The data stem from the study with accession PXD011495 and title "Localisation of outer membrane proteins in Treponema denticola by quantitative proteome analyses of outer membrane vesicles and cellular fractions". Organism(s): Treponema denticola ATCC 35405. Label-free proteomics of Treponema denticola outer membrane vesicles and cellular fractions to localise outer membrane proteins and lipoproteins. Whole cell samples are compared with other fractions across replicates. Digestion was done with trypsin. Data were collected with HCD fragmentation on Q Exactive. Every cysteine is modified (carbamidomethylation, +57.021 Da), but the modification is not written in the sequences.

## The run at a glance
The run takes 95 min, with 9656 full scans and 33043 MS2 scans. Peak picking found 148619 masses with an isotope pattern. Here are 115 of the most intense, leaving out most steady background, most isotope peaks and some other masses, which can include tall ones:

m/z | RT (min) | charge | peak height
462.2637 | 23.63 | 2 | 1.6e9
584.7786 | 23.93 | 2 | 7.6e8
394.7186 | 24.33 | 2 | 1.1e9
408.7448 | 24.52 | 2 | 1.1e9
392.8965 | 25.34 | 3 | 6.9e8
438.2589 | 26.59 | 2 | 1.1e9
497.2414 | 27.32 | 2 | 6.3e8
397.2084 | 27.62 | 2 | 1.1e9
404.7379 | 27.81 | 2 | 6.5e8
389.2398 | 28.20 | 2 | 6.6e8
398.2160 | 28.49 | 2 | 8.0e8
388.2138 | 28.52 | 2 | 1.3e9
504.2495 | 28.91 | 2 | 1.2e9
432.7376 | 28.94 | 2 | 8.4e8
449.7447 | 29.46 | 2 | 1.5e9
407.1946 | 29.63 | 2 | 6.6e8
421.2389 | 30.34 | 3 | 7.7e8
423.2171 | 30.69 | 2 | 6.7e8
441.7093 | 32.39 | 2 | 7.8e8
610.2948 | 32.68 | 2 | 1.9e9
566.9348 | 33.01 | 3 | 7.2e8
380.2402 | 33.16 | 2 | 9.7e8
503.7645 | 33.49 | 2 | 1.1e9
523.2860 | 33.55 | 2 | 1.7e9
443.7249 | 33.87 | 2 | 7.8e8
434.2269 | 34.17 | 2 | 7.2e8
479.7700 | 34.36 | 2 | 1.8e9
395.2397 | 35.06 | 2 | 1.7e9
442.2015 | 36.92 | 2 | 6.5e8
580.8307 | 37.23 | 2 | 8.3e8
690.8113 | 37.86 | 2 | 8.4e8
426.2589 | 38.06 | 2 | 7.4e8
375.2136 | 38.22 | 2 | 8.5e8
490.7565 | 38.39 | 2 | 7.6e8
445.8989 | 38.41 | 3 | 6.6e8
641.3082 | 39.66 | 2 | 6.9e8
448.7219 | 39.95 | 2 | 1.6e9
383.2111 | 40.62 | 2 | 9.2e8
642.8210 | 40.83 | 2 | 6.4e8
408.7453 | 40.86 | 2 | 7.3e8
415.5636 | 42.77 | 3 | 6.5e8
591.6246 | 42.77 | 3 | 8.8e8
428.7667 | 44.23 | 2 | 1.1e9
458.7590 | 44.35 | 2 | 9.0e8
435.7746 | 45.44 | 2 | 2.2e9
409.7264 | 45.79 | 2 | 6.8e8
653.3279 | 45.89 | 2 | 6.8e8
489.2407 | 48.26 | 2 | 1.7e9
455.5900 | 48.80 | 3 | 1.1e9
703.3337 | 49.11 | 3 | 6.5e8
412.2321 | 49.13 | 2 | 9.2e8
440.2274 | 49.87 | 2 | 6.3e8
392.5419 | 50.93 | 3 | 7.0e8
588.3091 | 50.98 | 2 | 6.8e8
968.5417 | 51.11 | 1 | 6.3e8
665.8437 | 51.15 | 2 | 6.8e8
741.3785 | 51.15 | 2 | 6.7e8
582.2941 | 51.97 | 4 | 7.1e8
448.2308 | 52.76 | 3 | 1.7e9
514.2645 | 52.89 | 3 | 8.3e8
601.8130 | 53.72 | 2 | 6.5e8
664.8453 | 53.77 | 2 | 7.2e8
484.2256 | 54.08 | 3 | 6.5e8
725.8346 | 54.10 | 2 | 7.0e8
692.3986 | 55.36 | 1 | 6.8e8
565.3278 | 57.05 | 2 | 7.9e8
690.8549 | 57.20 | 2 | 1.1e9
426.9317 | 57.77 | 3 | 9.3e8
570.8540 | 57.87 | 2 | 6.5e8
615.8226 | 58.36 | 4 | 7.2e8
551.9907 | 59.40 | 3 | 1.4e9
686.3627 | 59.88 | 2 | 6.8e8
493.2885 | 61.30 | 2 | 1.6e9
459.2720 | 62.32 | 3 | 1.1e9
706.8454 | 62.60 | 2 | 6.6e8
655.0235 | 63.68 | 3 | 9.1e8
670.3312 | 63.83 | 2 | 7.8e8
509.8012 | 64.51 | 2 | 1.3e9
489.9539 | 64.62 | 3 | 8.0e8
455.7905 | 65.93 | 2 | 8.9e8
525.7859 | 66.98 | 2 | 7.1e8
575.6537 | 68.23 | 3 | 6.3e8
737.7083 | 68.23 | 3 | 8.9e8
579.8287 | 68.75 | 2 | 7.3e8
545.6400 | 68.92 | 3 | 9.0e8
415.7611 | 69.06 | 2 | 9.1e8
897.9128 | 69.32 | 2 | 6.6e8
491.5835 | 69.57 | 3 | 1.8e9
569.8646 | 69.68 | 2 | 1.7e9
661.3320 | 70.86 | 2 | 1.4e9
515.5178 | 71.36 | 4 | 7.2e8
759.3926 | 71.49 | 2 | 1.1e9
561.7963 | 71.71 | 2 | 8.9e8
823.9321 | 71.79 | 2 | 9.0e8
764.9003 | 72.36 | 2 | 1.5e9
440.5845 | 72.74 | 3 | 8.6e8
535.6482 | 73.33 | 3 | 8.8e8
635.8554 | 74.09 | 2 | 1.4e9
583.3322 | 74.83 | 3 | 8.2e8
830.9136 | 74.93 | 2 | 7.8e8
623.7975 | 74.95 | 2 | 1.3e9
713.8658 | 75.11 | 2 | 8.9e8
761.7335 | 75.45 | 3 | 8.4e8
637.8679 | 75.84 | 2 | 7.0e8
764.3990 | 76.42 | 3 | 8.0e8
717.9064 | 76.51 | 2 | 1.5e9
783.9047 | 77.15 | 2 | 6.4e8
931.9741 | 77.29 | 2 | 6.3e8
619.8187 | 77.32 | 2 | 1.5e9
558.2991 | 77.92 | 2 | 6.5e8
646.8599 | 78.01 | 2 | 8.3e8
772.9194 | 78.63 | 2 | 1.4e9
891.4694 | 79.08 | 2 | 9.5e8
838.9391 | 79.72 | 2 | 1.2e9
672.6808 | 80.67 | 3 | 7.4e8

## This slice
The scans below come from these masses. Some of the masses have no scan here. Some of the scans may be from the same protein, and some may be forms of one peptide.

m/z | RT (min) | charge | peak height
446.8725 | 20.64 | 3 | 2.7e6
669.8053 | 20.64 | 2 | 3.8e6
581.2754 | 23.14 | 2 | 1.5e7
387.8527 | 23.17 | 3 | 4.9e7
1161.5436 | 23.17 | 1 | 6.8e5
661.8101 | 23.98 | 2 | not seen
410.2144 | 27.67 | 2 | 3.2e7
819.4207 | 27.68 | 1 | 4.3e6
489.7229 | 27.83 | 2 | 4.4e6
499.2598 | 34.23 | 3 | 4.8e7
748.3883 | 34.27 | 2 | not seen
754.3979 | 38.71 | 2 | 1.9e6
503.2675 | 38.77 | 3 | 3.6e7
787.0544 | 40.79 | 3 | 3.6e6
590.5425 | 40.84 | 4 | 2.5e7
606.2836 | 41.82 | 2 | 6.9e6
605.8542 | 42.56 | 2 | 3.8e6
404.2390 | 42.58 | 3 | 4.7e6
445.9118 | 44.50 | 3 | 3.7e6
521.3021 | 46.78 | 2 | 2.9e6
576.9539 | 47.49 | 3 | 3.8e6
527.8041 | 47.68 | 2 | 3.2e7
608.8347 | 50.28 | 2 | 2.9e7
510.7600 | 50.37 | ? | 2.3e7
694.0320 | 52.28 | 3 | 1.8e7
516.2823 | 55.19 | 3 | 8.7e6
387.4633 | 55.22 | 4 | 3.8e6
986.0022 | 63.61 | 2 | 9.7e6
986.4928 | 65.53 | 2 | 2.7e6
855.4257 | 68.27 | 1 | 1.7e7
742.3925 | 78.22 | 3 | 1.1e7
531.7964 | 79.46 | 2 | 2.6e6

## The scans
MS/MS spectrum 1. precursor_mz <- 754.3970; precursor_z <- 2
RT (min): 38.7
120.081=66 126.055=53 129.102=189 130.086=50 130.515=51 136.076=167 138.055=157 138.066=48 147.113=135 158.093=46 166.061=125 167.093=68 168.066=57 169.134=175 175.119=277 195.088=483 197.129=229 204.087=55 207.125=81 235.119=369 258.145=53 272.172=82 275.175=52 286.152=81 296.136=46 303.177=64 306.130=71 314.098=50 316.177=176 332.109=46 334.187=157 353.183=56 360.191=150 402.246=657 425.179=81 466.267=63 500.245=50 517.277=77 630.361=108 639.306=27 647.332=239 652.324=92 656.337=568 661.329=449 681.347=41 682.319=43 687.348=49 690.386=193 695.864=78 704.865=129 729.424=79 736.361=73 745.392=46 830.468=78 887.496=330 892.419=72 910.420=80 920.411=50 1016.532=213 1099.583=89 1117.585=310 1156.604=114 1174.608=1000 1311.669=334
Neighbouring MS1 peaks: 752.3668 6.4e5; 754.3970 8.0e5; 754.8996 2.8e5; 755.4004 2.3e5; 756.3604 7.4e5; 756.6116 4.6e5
First choice: VPHGTEGTVIDVQR (prob. 99%)
Fragment ions:
- y(1), 175.119
- y(2), 303.177
- y(3), 402.246
- y(4), 517.277
- y(5), 630.361
- y(6), 729.424
- y(7), 830.468
- y(8), 887.496
- y(9), 1016.532
- y(10), 1117.585
- y(11), 1174.608
- y(12), 1311.669
- y(12)^2+, 656.337
- y(13)^2+, 704.865
- b(2), 197.129
- b(3), 334.187
- y(1)-NH3, 158.093
- y(2)-NH3, 286.152
- y(4)-NH3, 500.245
- y(10)-H2O, 1099.583
- y(11)-H2O, 1156.604
- y(12)-H2O^2+, 647.332
- y(13)-H2O^2+, 695.864
- b(3)-H2O, 316.177
- a(2), 169.134
- prec-H2O^2+, 745.392
- int(HG-CO), 167.093
- int(HG), 195.088
- int(PH-CO), 207.125
- int(PH), 235.119
- int(GTV), 258.145
- int(HGT), 296.136
- int(HGTE), 425.179

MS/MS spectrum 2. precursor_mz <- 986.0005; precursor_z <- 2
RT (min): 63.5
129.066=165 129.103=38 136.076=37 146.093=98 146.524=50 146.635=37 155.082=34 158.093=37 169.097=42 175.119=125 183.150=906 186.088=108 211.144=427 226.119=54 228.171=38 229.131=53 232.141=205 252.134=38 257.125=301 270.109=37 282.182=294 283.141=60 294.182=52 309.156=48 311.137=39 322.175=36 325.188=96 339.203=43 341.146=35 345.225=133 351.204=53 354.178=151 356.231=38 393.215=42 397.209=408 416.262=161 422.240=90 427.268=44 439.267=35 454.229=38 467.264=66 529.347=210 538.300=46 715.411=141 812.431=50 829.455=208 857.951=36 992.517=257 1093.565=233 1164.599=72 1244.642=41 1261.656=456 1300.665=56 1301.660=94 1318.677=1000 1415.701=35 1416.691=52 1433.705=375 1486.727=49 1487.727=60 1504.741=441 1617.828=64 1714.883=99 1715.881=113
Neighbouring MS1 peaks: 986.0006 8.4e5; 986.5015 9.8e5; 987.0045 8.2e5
First choice: AGQPIADGPATYNGELALGR (prob. 99%)
Fragment ions:
- y(1), 175.119
- y(2), 232.141
- y(3), 345.225
- y(4), 416.262
- y(5), 529.347
- y(7), 715.411
- y(8), 829.455
- y(9), 992.517
- y(10), 1093.565
- y(11), 1164.599
- y(12), 1261.656
- y(13), 1318.677
- y(14), 1433.705
- y(15), 1504.741
- y(16), 1617.828
- y(17), 1714.883
- y(17)^2+, 857.951
- b(2), 129.066
- b(3), 257.125
- b(4), 354.178
- b(5), 467.264
- b(6), 538.300
- y(1)-NH3, 158.093
- y(8)-NH3, 812.431
- y(13)-H2O, 1300.665
- y(13)-NH3, 1301.660
- y(14)-H2O, 1415.701
- y(15)-H2O, 1486.727
- y(15)-NH3, 1487.727
- a(3), 229.131
- a(5), 439.267
- int(GP), 155.082
- int(PA), 169.097
- int(PI-CO), 183.150
- int(GQ), 186.088
- int(PI), 211.144
- int(QP), 226.119
- int(DGP), 270.109
- int(PIA), 282.182
- int(GQP), 283.141
- int(QPI), 339.203
- int(ADGP), 341.146
- int(PIAD), 397.209
- int(PIADG), 454.229
- imm(Y), 136.076
- y(17) M+1, 1715.881

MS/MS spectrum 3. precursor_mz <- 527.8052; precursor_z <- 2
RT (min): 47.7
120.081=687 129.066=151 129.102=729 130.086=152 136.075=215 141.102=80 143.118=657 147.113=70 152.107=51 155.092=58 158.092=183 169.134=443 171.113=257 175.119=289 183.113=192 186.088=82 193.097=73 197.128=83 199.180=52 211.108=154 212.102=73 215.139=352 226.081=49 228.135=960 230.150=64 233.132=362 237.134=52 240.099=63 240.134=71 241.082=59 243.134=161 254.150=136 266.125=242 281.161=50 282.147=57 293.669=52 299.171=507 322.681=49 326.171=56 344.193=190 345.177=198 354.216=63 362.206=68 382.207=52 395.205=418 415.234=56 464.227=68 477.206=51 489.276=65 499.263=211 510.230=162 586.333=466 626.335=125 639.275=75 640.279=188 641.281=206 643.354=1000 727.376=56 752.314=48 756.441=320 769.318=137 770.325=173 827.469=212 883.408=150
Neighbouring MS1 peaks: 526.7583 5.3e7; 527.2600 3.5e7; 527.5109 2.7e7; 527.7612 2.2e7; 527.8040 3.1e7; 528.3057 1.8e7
First choice: LNALGPGGLSR (prob. 99%)
Fragment ions:
- y(1), 175.119
- y(5), 489.276
- y(6), 586.333
- y(6)^2+, 293.669
- y(7), 643.354
- y(8), 756.441
- y(9), 827.469
- b(2), 228.135
- b(3), 299.171
- y(1)-NH3, 158.092
- y(4)-NH3, 415.234
- y(7)-NH3, 626.335
- b(2)-NH3, 211.108
- b(3)-H2O, 281.161
- b(3)-NH3, 282.147
- int(GPG), 212.102

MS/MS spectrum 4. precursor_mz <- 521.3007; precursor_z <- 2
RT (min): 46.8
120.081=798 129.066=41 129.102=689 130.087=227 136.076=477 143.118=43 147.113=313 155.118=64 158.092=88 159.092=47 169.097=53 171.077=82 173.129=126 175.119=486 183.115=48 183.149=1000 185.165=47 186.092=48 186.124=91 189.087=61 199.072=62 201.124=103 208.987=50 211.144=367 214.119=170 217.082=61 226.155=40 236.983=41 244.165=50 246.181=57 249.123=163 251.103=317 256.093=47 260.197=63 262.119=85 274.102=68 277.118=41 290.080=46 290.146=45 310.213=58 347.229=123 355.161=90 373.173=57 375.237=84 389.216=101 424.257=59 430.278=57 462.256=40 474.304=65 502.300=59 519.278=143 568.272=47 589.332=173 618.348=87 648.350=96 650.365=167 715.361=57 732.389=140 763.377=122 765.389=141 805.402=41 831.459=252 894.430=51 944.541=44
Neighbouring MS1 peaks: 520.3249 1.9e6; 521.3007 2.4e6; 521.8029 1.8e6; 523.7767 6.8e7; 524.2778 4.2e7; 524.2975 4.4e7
First choice: PIVNVGDTVK (prob. 99%)
Fragment ions:
- y(1), 147.113
- y(2), 246.181
- y(3), 347.229
- y(4), 462.256
- y(5), 519.278
- y(6), 618.348
- y(7), 732.389
- y(8), 831.459
- y(9), 944.541
- b(2), 211.144
- b(3), 310.213
- b(4), 424.257
- y(1)-H2O, 129.102
- y(1)-NH3, 130.087
- y(7)-NH3, 715.361
- a(2), 183.149
- int(GDT-H2O), 256.093
- int(GDT), 274.102
- int(VGDT), 373.173

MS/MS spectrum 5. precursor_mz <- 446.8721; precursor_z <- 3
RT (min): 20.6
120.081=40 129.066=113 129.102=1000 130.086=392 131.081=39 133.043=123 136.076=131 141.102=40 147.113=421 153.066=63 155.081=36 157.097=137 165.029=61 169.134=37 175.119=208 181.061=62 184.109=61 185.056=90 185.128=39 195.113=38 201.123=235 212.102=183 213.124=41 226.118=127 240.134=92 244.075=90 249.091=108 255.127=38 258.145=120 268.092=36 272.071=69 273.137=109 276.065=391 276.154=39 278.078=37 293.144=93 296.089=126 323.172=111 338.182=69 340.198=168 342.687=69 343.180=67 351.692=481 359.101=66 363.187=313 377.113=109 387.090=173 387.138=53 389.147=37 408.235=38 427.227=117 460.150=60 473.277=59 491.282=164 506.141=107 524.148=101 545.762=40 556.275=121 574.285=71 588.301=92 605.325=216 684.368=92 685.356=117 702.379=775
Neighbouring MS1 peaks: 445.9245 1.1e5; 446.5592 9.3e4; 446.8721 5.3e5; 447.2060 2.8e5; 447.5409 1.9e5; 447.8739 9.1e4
First choice: M(+15.99)TCDIPNKSEK (prob. 99%)
Fragment ions:
- y(1), 147.113
- y(2), 276.154
- y(3), 363.187
- y(4), 491.282
- y(5), 605.325
- y(6), 702.379
- y(6)^2+, 351.692
- y(7)^2+, 408.235
- y(9)^2+, 545.762
- b(2), 249.091
- b(4), 524.148
- y(1)-H2O, 129.102
- y(1)-NH3, 130.086
- y(2)-H2O, 258.145
- y(5)-NH3, 588.301
- y(6)-H2O, 684.368
- y(6)-NH3, 685.356
- y(6)-H2O^2+, 342.687
- y(6)-NH3^2+, 343.180
- b(4)-CH4SO, 460.150
- b(4)-H2O, 506.141
- int(PN-CO), 184.109
- int(PN), 212.102
- int(CD), 276.065
- int(PNK), 340.198
- int(TCD-H2O), 359.101
- int(TCD), 377.113
- int(CDI), 389.147
- int(PNKS), 427.227
- int(PNKSE), 556.275
- imm(C(cam)), 133.043

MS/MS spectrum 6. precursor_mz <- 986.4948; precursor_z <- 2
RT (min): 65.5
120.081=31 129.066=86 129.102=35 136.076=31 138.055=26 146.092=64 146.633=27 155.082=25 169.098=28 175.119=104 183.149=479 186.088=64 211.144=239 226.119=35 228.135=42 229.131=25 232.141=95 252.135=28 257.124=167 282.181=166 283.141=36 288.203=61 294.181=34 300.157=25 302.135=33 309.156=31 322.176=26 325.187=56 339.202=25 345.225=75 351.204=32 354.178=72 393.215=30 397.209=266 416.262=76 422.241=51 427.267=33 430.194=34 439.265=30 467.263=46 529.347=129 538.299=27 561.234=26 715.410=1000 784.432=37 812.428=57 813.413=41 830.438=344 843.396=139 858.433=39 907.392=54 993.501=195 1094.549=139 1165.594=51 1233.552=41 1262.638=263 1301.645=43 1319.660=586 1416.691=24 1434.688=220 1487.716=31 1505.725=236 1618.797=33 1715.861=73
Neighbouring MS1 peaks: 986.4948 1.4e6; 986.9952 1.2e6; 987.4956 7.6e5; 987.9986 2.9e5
Relative to scan 2, the neutral mass is about 0.99 Da heavier. The peaks in common include scan 2's b(5), b(6), y(1), y(2), y(3), y(4), y(5) and y(7). Shifted by that mass: that scan's y(8) to 830.438, y(9) to 993.501, y(10) to 1094.549, y(11) to 1165.594, y(12) to 1262.638.
First choice: AGQPIADGPATYN(+0.98)GELALGR (prob. 99%)
Fragment ions:
- y(1), 175.119
- y(2), 232.141
- y(3), 345.225
- y(4), 416.262
- y(5), 529.347
- y(7), 715.410
- y(8), 830.438
- y(9), 993.501
- y(10), 1094.549
- y(11), 1165.594
- y(12), 1262.638
- y(13), 1319.660
- y(14), 1434.688
- y(15), 1505.725
- y(16), 1618.797
- y(17), 1715.861
- y(17)^2+, 858.433
- b(2), 129.066
- b(3), 257.124
- b(4), 354.178
- b(5), 467.263
- b(6), 538.299
- y(8)-H2O, 812.428
- y(8)-NH3, 813.413
- y(13)-H2O, 1301.645
- y(15)-H2O, 1487.716
- a(3), 229.131
- a(5), 439.265
- int(GP), 155.082
- int(PA), 169.098
- int(PI-CO), 183.149
- int(GQ), 186.088
- int(PI), 211.144
- int(QP), 226.119
- int(PIA), 282.181
- int(GQP), 283.141
- int(IAD), 300.157
- int(QPI), 339.202
- int(PIAD), 397.209
- imm(Y), 136.076

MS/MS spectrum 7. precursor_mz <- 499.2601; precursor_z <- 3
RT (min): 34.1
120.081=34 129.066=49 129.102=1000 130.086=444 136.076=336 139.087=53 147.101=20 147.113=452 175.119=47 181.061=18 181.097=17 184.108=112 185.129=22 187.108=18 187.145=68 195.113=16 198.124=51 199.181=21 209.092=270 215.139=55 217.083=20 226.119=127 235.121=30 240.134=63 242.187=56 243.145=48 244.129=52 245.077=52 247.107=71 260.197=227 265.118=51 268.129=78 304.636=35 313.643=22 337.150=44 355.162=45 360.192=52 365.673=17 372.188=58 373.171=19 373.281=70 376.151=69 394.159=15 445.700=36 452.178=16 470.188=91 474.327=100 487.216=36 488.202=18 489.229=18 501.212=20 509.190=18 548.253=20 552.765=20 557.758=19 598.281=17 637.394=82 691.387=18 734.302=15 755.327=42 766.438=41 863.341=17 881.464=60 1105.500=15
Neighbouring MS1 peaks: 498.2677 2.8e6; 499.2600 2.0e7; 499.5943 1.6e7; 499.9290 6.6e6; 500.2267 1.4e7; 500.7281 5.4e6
First choice: NKEDKDEYTLLK (prob. 99%)
Fragment ions:
- y(1), 147.113
- y(2), 260.197
- y(3), 373.281
- y(3)^2+, 187.145
- y(4), 474.327
- y(5), 637.394
- y(6), 766.438
- y(7), 881.464
- b(2), 243.145
- b(3), 372.188
- b(4), 487.216
- b(6)^2+, 365.673
- y(1)-H2O, 129.102
- y(1)-NH3, 130.086
- y(2)-H2O, 242.187
- b(2)-NH3, 226.119
- b(3)-NH3, 355.162
- b(4)-NH3, 470.188
- b(5)-NH3, 598.281
- int(TL), 215.139
- int(ED-CO), 217.083
- int(DK), 244.129
- int(ED), 245.077
- int(YT-H2O), 247.107
- int(YT), 265.118
- int(KED), 373.171
- int(EYT-H2O), 376.151
- int(EYT), 394.159
- int(EDKD), 488.202
- int(DEYT), 509.190
- imm(Y), 136.076

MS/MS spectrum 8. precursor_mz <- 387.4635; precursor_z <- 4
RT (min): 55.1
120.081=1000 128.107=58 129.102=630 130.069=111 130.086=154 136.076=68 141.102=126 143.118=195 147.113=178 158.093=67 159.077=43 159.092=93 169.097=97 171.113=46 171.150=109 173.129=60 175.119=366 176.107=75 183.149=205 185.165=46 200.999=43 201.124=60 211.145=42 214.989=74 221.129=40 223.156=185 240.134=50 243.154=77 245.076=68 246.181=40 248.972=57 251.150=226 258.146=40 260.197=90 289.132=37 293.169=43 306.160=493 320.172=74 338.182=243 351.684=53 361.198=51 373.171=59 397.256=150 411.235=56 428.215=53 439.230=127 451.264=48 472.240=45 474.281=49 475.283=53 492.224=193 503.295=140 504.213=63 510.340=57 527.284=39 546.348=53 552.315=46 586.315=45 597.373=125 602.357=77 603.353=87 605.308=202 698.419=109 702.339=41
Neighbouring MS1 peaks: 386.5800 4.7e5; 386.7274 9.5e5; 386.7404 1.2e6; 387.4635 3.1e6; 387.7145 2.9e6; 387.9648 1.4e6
First choice: VVKEDMFTSIHIK (prob. 99%)
Fragment ions:
- y(1), 147.113
- y(2), 260.197
- y(3), 397.256
- y(4), 510.340
- y(5), 597.373
- y(6), 698.419
- y(1)-H2O, 129.102
- y(1)-NH3, 130.086
- a(2), 171.150
- int(SIH-H2O), 320.172
- int(SIH), 338.182
- int(KED), 373.171
- int(TSIH), 439.230
- int(SIHI), 451.264
- int(VKED), 472.240
- int(KEDM), 504.213
- imm(F), 120.081

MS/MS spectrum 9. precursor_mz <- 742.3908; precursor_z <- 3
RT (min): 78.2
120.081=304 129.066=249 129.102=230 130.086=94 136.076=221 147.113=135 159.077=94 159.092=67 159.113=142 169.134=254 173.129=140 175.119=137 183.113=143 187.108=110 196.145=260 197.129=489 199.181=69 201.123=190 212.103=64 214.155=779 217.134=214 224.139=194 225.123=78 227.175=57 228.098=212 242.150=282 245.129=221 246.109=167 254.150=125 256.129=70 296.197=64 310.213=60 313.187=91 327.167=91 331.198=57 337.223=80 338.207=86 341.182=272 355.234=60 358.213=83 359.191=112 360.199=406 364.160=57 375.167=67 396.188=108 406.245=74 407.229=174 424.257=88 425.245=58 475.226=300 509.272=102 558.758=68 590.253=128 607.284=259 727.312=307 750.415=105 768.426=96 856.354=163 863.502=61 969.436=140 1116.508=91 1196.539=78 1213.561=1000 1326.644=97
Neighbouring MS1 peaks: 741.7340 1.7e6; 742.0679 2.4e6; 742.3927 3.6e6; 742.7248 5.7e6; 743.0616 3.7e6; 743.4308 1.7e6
First choice: QIISVSASLIPFLEHDDANR (prob. 99%)
Fragment ions:
- y(1), 175.119
- y(3), 360.199
- y(4), 475.226
- y(5), 590.253
- y(6), 727.312
- y(6)^2+, 364.160
- y(7), 856.354
- y(8), 969.436
- y(9), 1116.508
- y(9)^2+, 558.758
- y(10), 1213.561
- y(10)^2+, 607.284
- y(11), 1326.644
- b(2), 242.150
- b(3), 355.234
- y(10)-NH3, 1196.539
- b(2)-H2O, 224.139
- b(2)-NH3, 225.123
- b(3)-H2O, 337.223
- b(3)-NH3, 338.207
- b(4)-H2O, 424.257
- b(8)-H2O, 768.426
- a(2), 214.155
- int(SA), 159.077
- int(SV-CO), 159.113
- int(IS-CO), 173.129
- int(IS-H2O), 183.113
- int(SV), 187.108
- int(II-CO), 199.181
- int(IS), 201.123
- int(PF-CO), 217.134
- int(II), 227.175
- int(SAS-H2O), 228.098
- int(PF), 245.129
- int(SAS), 246.109
- int(IPF), 358.213
- int(SASL), 359.191
- imm(F), 120.081

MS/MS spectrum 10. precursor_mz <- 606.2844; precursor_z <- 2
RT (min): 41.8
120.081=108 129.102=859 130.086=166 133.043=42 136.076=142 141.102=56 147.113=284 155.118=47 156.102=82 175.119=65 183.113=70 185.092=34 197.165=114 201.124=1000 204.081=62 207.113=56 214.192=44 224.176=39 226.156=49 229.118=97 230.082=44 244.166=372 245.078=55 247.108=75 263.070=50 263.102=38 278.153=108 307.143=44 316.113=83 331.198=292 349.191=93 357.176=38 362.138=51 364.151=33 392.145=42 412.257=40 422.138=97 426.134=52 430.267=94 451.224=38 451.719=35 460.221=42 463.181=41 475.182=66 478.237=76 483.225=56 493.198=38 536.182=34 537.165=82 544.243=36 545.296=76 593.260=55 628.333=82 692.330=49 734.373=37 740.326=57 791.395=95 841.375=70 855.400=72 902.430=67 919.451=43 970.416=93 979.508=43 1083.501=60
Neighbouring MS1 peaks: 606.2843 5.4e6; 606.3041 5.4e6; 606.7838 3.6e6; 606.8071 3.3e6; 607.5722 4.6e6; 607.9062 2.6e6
First choice: DIQYM(+15.99)DVSPK (prob. 99%)
Fragment ions:
- y(1), 147.113
- y(2), 244.166
- y(3), 331.198
- y(4), 430.267
- y(5), 545.296
- y(6), 692.330
- y(7), 855.400
- b(2), 229.118
- b(3), 357.176
- y(1)-H2O, 129.102
- y(1)-NH3, 130.086
- y(2)-H2O, 226.156
- y(4)-H2O, 412.257
- y(6)-CH4SO, 628.333
- y(7)-CH4SO, 791.395
- y(8)-CH4SO, 919.451
- y(8)-H2O^2+, 483.225
- a(2), 201.124
- int(SP), 185.092
- int(M(+15.99)D), 263.070
- int(M(+15.99)DV), 362.138
- int(YM(+15.99)D), 426.134
- imm(Y), 136.076
Further peaks fit a co-eluting peptide: KIETFDEAMK (2+, m/z 606.30): y(2) 278.153, y(3) 349.191, y(4) 478.237, y(5) 593.260, b(6) 734.373, y(6) 740.326, y(7) 841.375, y(8) 970.416, y(9) 1083.501

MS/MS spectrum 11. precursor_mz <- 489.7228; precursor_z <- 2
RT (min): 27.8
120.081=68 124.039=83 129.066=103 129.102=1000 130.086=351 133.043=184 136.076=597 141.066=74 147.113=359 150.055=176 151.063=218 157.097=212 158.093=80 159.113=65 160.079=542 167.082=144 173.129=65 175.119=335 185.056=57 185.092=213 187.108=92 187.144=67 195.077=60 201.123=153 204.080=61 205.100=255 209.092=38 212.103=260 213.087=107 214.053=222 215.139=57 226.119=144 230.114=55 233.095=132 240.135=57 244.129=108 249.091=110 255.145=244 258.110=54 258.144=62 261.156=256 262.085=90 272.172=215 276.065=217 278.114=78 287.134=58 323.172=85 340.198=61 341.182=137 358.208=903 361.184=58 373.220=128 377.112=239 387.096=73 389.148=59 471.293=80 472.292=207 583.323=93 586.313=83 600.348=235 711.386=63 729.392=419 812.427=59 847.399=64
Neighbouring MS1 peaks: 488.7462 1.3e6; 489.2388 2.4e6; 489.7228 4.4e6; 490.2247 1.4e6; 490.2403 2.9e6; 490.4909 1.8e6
First choice: MTCDIPNK (prob. 99%)
Fragment ions:
- y(1), 147.113
- y(2), 261.156
- y(3), 358.208
- y(4), 471.293
- y(7), 847.399
- b(2), 233.095
- y(1)-H2O, 129.102
- y(1)-NH3, 130.086
- y(2)-NH3, 244.129
- y(3)-H2O, 340.198
- y(3)-NH3, 341.182
- a(2), 205.100
- int(TCD), 377.112
- int(CDI), 389.148
- imm(C(cam)), 133.043

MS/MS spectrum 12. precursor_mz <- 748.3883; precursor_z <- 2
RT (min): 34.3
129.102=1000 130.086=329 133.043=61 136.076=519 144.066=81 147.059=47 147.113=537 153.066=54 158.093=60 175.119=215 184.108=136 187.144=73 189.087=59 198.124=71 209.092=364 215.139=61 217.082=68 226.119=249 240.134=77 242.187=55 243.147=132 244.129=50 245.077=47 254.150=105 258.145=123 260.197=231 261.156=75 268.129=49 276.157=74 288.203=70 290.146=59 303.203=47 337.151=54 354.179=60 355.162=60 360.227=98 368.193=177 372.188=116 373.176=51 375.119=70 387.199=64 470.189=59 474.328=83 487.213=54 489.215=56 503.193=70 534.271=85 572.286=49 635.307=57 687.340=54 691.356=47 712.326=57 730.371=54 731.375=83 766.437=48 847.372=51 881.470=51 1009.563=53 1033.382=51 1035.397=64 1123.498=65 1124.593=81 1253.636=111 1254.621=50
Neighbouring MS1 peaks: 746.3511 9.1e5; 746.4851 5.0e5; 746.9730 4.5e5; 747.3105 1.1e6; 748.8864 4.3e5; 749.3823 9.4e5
Same neutral mass as scan 7, in a different charge state and at about the same time. The peaks in common include scan 7's b(2), b(3), b(4), y(1), y(2), y(4), y(6) and y(7).
First choice: NKEDKDEYTLLK (prob. 99%)
Fragment ions:
- y(1), 147.113
- y(2), 260.197
- y(4), 474.328
- y(6), 766.437
- y(7), 881.470
- y(8), 1009.563
- y(9), 1124.593
- y(10), 1253.636
- y(11)^2+, 691.356
- b(2), 243.147
- b(3), 372.188
- b(4), 487.213
- b(9), 1123.498
- y(1)-H2O, 129.102
- y(1)-NH3, 130.086
- y(2)-H2O, 242.187
- b(2)-NH3, 226.119
- b(3)-H2O, 354.179
- b(3)-NH3, 355.162
- b(4)-NH3, 470.189
- b(6)-H2O, 712.326
- int(KED), 373.176
- imm(Y), 136.076

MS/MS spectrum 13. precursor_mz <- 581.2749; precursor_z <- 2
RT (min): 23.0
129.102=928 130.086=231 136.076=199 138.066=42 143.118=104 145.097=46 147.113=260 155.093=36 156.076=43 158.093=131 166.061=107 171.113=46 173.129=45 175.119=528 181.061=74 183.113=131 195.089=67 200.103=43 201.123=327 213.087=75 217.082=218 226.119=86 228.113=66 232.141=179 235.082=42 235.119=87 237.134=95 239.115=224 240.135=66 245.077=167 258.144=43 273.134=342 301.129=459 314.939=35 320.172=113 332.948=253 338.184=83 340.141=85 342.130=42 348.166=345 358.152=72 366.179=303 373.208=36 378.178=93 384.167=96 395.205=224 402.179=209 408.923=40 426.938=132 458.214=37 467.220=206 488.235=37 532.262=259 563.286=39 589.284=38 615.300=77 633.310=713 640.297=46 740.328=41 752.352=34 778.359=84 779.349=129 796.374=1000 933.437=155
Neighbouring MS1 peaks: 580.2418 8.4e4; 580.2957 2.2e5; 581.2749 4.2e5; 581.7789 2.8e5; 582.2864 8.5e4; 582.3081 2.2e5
First choice: EVHYTHYGR (prob. 99%)
Fragment ions:
- y(1), 175.119
- y(2), 232.141
- y(3), 395.205
- y(4), 532.262
- y(5), 633.310
- y(6), 796.374
- y(7), 933.437
- y(7)^2+, 467.220
- b(3), 366.179
- y(1)-NH3, 158.093
- y(3)-NH3, 378.178
- y(5)-H2O, 615.300
- y(6)-H2O, 778.359
- y(6)-NH3, 779.349
- y(7)-H2O^2+, 458.214
- b(3)-H2O, 348.166
- a(2), 201.123
- a(3), 338.184
- int(VH), 237.134
- int(TH), 239.115
- int(HY-CO), 273.134
- int(HY), 301.129
- int(HYG), 358.152
- int(HYT-H2O), 384.167
- int(HYT), 402.179
- imm(Y), 136.076

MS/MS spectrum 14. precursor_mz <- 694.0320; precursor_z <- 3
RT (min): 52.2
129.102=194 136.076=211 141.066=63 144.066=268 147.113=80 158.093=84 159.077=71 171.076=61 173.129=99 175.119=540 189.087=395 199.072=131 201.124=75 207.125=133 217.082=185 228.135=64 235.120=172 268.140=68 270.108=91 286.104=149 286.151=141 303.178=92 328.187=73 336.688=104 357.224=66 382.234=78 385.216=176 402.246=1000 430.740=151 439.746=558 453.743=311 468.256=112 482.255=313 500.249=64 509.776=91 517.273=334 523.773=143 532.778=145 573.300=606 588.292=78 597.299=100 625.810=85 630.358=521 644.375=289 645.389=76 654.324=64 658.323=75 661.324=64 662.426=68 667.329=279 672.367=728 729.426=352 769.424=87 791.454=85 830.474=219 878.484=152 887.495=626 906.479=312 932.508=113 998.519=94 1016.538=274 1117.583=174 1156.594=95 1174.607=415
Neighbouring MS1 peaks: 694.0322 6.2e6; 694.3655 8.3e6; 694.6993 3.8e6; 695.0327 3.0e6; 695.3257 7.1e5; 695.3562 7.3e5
Compared with scan 1, the neutral mass is about 572.29 Da heavier. Shared peaks include that scan's y(4), y(5), y(6), y(7), y(8), y(9), y(10) and y(11). Shifted by that mass: scan 1's b(2) to 769.424 (b(7) here), b(3) to 906.479 (b(8) here).
First choice: DTSLRVPHGTEGTVIDVQR (prob. 99%)
Fragment ions:
- y(1), 175.119
- y(2), 303.178
- y(3), 402.246
- y(4), 517.273
- y(5), 630.358
- y(6), 729.426
- y(7), 830.474
- y(8), 887.495
- y(9), 1016.538
- y(10), 1117.583
- y(11), 1174.607
- y(17)^2+, 932.508
- b(2), 217.082
- b(5), 573.300
- b(6), 672.367
- b(6)^2+, 336.688
- b(7), 769.424
- b(7)^2+, 385.216
- b(8), 906.479
- b(8)^2+, 453.743
- b(9)^2+, 482.255
- b(10)^2+, 532.778
- b(11)^2+, 597.299
- b(12)^2+, 625.810
- y(1)-NH3, 158.093
- y(2)-NH3, 286.151
- y(4)-NH3, 500.249
- y(9)-H2O, 998.519
- y(11)-H2O, 1156.594
- b(2)-H2O, 199.072
- b(3)-H2O, 286.104
- b(10)-H2O^2+, 523.773
- b(11)-H2O^2+, 588.292
- b(13)-H2O^2+, 667.329
- a(2), 189.087
- a(6), 644.375
- a(8), 878.484
- int(GT-H2O), 141.066
- int(GT), 159.077
- int(SL-CO), 173.129
- int(SL), 201.124
- int(PH-CO), 207.125
- int(VQ), 228.135
- int(PH), 235.120
- int(VID), 328.187
- int(SLR), 357.224

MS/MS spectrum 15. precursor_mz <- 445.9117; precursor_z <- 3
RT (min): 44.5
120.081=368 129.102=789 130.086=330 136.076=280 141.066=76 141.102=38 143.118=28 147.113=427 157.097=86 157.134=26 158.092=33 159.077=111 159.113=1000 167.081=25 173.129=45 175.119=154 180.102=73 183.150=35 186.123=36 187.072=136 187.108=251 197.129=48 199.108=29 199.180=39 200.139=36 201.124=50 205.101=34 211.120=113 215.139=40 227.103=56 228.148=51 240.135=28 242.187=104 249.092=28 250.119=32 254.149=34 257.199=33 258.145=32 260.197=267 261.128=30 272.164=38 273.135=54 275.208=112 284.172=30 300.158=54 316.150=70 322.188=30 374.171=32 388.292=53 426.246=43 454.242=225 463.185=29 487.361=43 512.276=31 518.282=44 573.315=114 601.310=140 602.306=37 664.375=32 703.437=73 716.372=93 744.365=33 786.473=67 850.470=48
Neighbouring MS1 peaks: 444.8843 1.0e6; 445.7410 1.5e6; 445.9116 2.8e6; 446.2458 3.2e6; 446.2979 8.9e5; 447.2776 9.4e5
First choice: SVGEIM(+15.99)TDVLKK (prob. 99%)
Fragment ions:
- y(1), 147.113
- y(2), 275.208
- y(3), 388.292
- y(4), 487.361
- y(6), 703.437
- y(7), 850.470
- b(2), 187.108
- y(1)-H2O, 129.102
- y(1)-NH3, 130.086
- y(2)-H2O, 257.199
- y(7)-CH4SO, 786.473
- a(2), 159.113
- int(GEI), 300.158
- int(TDV), 316.150
- int(M(+15.99)TDV), 463.185

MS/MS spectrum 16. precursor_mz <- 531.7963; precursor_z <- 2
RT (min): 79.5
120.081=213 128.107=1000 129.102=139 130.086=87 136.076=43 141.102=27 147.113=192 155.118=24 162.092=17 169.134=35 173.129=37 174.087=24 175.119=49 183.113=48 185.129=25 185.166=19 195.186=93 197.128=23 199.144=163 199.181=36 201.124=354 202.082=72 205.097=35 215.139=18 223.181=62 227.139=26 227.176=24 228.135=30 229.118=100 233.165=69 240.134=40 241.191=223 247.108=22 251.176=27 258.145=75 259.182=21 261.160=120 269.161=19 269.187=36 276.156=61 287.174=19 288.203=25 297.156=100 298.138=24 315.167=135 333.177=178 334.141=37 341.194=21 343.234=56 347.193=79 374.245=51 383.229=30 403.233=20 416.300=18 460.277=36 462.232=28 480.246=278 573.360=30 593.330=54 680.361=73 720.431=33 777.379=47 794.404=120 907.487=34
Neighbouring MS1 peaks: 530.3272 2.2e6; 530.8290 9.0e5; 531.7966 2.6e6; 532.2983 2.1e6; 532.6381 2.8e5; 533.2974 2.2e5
First choice: (+42.01)-LLNSIFGEK (prob. 90%)
Fragment ions:
- y(1), 147.113
- y(2), 276.156
- y(3), 333.177
- y(4), 480.246
- y(5), 593.330
- y(6), 680.361
- y(7), 794.404
- y(8), 907.487
- b(2), 269.187
- b(3), 383.229
- y(1)-H2O, 129.102
- y(1)-NH3, 130.086
- y(2)-H2O, 258.145
- y(3)-H2O, 315.167
- y(4)-H2O, 462.232
- y(7)-NH3, 777.379
- b(2)-H2O, 251.176
- a(1), 128.107
- a(2), 241.191
- int(SI-CO), 173.129
- int(NS-CO), 174.087
- int(SI-H2O), 183.113
- int(SI), 201.124
- int(NS), 202.082
- int(FG), 205.097
- int(LN), 228.135
- int(IF-CO), 233.165
- int(IF), 261.160
- int(FGE), 334.141
- imm(F), 120.081

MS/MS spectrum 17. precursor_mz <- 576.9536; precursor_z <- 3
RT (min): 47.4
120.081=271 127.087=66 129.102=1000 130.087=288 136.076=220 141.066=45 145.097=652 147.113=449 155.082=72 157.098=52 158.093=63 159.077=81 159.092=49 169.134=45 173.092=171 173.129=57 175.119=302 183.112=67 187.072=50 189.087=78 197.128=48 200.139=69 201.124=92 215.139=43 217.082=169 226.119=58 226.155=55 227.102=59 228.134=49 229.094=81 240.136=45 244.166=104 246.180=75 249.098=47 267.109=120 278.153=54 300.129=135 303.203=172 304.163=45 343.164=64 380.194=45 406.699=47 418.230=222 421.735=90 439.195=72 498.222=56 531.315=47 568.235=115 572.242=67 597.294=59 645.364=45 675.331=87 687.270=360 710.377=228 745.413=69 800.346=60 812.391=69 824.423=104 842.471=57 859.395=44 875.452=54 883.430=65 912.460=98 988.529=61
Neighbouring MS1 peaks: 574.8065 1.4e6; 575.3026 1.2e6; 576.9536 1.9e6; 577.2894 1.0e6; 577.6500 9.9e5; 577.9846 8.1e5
First choice: RDQGDDLSPGVDEVVK (prob. 98%)
Fragment ions:
- y(1), 147.113
- y(2), 246.180
- y(3)^2+, 173.129
- y(7), 745.413
- y(8)^2+, 421.735
- b(5), 572.242
- b(6), 687.270
- b(7), 800.346
- y(1)-H2O, 129.102
- y(1)-NH3, 130.087
- y(9)-NH3, 912.460
- int(PGVDE), 498.222

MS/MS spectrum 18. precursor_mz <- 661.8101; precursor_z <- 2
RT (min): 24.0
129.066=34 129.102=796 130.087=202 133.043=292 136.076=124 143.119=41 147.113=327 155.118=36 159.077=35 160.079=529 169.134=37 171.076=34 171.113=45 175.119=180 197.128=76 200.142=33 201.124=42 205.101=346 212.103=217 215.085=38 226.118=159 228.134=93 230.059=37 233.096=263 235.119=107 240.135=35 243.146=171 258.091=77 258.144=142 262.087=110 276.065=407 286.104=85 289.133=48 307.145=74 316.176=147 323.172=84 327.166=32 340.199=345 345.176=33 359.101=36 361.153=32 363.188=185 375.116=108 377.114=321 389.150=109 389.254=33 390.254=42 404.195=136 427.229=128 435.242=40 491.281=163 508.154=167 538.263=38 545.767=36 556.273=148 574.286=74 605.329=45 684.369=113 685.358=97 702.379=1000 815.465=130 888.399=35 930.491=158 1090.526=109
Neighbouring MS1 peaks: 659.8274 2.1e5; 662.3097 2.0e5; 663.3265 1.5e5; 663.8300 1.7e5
Relative to scan 5, the neutral mass is about 15.99 Da lighter. Shared peaks include that scan's y(1), y(3), y(4), y(5), y(6) and y(9)^2+. Shifted by that mass: scan 5's b(2) to 233.096, b(4) to 508.154.
First choice: MTCDIPNKSEK (prob. 99%)
Fragment ions:
- y(1), 147.113
- y(3), 363.188
- y(4), 491.281
- y(5), 605.329
- y(6), 702.379
- y(7), 815.465
- y(8), 930.491
- y(9), 1090.526
- y(9)^2+, 545.767
- b(2), 233.096
- b(4), 508.154
- y(1)-H2O, 129.102
- y(1)-NH3, 130.087
- y(2)-H2O, 258.144
- y(3)-H2O, 345.176
- y(6)-H2O, 684.369
- y(6)-NH3, 685.358
- b(2)-H2O, 215.085
- b(3)-H2O, 375.116
- a(2), 205.101
- int(PNK), 340.199
- int(TCD-H2O), 359.101
- int(TCD), 377.114
- int(CDI), 389.150
- int(PNKS), 427.229
- int(PNKSE), 556.273
- imm(C(cam)), 133.043

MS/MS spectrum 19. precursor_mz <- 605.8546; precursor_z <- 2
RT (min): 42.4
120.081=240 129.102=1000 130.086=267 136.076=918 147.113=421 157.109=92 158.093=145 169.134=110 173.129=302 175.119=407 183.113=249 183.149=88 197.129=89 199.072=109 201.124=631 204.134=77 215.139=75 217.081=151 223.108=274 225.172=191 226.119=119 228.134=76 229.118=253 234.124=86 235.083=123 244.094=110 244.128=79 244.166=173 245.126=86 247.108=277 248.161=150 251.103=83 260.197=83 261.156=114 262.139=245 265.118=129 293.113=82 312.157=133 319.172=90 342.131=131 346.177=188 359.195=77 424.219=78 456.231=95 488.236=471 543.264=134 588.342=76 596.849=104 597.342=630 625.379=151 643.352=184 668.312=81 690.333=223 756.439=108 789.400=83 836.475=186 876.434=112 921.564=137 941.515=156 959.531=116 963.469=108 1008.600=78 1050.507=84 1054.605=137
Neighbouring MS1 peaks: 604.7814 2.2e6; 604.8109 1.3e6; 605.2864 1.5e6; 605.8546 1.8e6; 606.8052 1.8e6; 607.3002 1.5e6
Compared with scan 3, this peptide measures about 156.10 Da heavier. Shared peaks include scan 3's y(1), y(7) and y(8).
First choice: RLNALGPGGLSR (prob. 99%)
Fragment ions:
- y(1), 175.119
- y(7), 643.352
- y(8), 756.439
- y(10), 941.515
- y(11), 1054.605
- b(6), 625.379
- b(9), 836.475
- y(1)-H2O, 157.109
- y(1)-NH3, 158.093
- y(2)-NH3, 245.126
- prec-H2O^2+, 596.849
- prec-NH3^2+, 597.342

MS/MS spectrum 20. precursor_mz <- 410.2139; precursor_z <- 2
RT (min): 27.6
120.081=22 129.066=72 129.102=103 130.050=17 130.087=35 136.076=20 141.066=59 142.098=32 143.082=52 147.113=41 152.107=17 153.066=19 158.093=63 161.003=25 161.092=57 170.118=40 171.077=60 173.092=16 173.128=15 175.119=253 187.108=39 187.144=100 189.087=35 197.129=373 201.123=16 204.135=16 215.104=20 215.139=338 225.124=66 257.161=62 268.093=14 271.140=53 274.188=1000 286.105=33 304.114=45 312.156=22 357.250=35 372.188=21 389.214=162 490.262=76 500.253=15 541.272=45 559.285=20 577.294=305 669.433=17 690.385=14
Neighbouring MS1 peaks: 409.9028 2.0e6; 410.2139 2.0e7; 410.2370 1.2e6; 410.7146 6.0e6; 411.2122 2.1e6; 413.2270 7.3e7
First choice: ELSTDVR (prob. 99%)
Fragment ions:
- y(1), 175.119
- y(2), 274.188
- y(3), 389.214
- y(4), 490.262
- y(5), 577.294
- y(6), 690.385
- y(1)-NH3, 158.093
- y(2)-NH3, 257.161
- y(3)-NH3, 372.188
- y(5)-H2O, 559.285
- b(2)-H2O, 225.124
- b(3)-H2O, 312.156
- a(2), 215.139
- int(ST-CO), 161.092
- int(ST-H2O), 171.077
- int(LS-CO), 173.128
- int(DV-CO), 187.108
- int(ST), 189.087
- int(LS), 201.123
- int(DV), 215.104
- int(STD-H2O), 286.105
- int(STD), 304.114

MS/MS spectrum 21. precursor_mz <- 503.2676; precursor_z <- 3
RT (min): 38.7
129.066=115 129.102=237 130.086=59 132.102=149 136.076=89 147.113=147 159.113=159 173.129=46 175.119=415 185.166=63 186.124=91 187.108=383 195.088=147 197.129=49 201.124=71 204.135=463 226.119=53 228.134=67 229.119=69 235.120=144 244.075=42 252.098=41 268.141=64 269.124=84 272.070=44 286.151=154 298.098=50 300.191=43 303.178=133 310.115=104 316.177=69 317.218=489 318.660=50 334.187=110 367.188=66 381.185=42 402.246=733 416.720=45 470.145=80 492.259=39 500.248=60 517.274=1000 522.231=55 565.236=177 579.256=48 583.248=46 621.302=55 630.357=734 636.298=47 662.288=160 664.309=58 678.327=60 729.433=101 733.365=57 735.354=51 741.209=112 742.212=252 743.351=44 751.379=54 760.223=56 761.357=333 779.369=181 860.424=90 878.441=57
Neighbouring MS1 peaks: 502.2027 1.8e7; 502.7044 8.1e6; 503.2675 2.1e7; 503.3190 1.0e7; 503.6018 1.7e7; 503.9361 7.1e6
Same neutral mass as scan 1, in a different charge state and at about the same time. The peaks in common include scan 1's b(2), b(3), y(1), y(2), y(3), y(4), y(5) and y(6).
First choice: VPHGTEGTVIDVQR (prob. 99%)
Fragment ions:
- y(1), 175.119
- y(2), 303.178
- y(3), 402.246
- y(4), 517.274
- y(5), 630.357
- y(6), 729.433
- b(2), 197.129
- b(3), 334.187
- b(5), 492.259
- b(6), 621.302
- b(7), 678.327
- b(8), 779.369
- b(9), 878.441
- y(2)-NH3, 286.151
- y(4)-NH3, 500.248
- b(3)-H2O, 316.177
- b(8)-H2O, 761.357
- b(8)-H2O^2+, 381.185
- b(9)-H2O, 860.424
- a(8), 751.379
- int(TV-CO), 173.129
- int(HG), 195.088
- int(TV), 201.124
- int(VQ), 228.134
- int(ID), 229.119
- int(PH), 235.120
- int(PHGTE), 522.231
- int(PHGTEG), 579.256

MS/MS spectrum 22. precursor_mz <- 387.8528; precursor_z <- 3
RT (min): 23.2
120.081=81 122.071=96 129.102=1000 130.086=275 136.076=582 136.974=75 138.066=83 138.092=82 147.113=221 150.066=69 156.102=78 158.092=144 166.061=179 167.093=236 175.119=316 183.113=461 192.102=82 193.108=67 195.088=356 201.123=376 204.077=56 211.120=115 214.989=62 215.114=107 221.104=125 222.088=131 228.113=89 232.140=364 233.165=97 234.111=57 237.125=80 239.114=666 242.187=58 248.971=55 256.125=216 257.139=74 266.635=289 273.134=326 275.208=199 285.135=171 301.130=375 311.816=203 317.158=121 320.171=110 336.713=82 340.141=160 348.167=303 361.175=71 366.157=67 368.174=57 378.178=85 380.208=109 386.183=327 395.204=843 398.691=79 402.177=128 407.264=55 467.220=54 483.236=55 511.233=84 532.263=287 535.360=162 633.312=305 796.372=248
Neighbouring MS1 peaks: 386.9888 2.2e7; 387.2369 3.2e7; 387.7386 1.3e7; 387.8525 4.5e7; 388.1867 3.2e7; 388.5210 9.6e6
Same neutral mass as scan 13, at another charge and at about the same time. The peaks in common include that scan's y(1), y(2), y(3), y(4), y(5), y(6) and y(7)^2+.
First choice: EVHYTHYGR (prob. 99%)
Fragment ions:
- y(1), 175.119
- y(2), 232.140
- y(3), 395.204
- y(4), 532.263
- y(4)^2+, 266.635
- y(5), 633.312
- y(5)^2+, 317.158
- y(6), 796.372
- y(6)^2+, 398.691
- y(7)^2+, 467.220
- y(7)^3+, 311.816
- y(1)-NH3, 158.092
- y(2)-NH3, 215.114
- y(3)-NH3, 378.178
- b(3)-H2O, 348.167
- b(4)-H2O, 511.233
- a(2), 201.123
- int(HYT), 402.177
- imm(Y), 136.076

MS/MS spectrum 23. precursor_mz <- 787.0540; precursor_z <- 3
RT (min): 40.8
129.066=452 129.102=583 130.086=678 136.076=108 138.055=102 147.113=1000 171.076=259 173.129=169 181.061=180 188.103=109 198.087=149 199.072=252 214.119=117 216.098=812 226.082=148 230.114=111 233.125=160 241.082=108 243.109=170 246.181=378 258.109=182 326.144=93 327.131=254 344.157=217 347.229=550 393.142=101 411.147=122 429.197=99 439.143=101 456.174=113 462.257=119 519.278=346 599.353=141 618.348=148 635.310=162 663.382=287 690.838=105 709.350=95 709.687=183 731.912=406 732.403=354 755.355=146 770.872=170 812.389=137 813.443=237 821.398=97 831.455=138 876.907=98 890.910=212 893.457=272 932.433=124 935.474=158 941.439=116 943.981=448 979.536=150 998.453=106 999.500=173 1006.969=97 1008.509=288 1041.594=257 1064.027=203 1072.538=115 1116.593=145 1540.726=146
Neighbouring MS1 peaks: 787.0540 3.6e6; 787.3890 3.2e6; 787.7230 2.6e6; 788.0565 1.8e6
Compared with scan 4, this peptide measures about 1317.55 Da heavier. The peaks in common include that scan's y(1), y(2), y(3), y(4), y(5), y(6) and y(8).
First choice: TNQETCYHQRPIVNVGDTVK (prob. 99%)
Fragment ions:
- y(1), 147.113
- y(2), 246.181
- y(3), 347.229
- y(4), 462.257
- y(5), 519.278
- y(6), 618.348
- y(8), 831.455
- y(10), 1041.594
- y(11)^2+, 599.353
- y(12)^2+, 663.382
- y(13)^2+, 731.912
- y(14)^2+, 813.443
- y(15)^2+, 893.457
- y(16)^2+, 943.981
- y(17)^2+, 1008.509
- y(18)^2+, 1072.538
- b(2), 216.098
- b(3), 344.157
- b(17)^2+, 1006.969
- y(1)-H2O, 129.102
- y(1)-NH3, 130.086
- y(16)-NH3^2+, 935.474
- y(17)-H2O^2+, 999.500
- y(18)-NH3^2+, 1064.027
- b(2)-H2O, 198.087
- b(2)-NH3, 199.072
- b(3)-H2O, 326.144
- b(3)-NH3, 327.131
- b(4)-NH3, 456.174
- b(17)-NH3^2+, 998.453
- a(2), 188.103
- int(VN), 214.119
- int(QE-CO), 230.114
- int(NQ), 243.109
- int(QE), 258.109
- imm(Y), 136.076

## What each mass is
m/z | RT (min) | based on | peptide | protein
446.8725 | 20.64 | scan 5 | M(+15.99)TCDIPNKSEK | rpoB
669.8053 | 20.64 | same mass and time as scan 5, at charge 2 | M(+15.99)TCDIPNKSEK | rpoB
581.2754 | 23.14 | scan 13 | EVHYTHYGR | rpoB
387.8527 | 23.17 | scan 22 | EVHYTHYGR | rpoB
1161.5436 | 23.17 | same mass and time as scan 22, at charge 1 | EVHYTHYGR | rpoB
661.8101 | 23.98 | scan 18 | MTCDIPNKSEK | rpoB
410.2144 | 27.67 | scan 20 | ELSTDVR | rpoB
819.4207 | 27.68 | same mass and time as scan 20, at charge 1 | ELSTDVR | rpoB
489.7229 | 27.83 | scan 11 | MTCDIPNK | rpoB
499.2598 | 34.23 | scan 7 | NKEDKDEYTLLK | rpoB
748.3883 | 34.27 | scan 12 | NKEDKDEYTLLK | rpoB
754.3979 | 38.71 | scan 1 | VPHGTEGTVIDVQR | rpoB
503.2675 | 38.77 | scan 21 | VPHGTEGTVIDVQR | rpoB
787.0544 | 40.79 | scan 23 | TNQETCYHQRPIVNVGDTVK | rpoB
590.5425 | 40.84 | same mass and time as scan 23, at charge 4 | TNQETCYHQRPIVNVGDTVK | rpoB
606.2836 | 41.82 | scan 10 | DIQYM(+15.99)DVSPK | rpoB
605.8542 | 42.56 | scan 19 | RLNALGPGGLSR | rpoB
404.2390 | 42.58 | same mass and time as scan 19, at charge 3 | RLNALGPGGLSR | rpoB
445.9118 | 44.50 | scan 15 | SVGEIM(+15.99)TDVLKK | rpoB
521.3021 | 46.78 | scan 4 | PIVNVGDTVK | rpoB
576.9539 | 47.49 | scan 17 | RDQGDDLSPGVDEVVK | rpoB
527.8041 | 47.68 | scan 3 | LNALGPGGLSR | rpoB
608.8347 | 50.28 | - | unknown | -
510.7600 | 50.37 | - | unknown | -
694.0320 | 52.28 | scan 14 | DTSLRVPHGTEGTVIDVQR | rpoB
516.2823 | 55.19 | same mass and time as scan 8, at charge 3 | VVKEDMFTSIHIK | rpoB
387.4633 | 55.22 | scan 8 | VVKEDMFTSIHIK | rpoB
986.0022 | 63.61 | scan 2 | AGQPIADGPATYNGELALGR | rpoB
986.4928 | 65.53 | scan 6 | AGQPIADGPATYN(+0.98)GELALGR | rpoB
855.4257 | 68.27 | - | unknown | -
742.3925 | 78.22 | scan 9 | QIISVSASLIPFLEHDDANR | rpoB
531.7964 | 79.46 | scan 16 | (+42.01)-LLNSIFGEK | rpoB

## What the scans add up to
- Scans 1, 2, 3, 4, 5, 6, 7, 8, 9, 10, 11, 12, 13, 14, 15, 16, 17, 18, 19, 20, 21, 22 and 23: 18 peptides of DNA-directed RNA polymerase subunit beta (rpoB, Q73JJ7). These scans cover residues 413-424, 487-498, 507-515, 607-636, 699-710, 714-753, 777-796, 805-815, 856-864, 870-888 and 891-906 of its 1167 residues.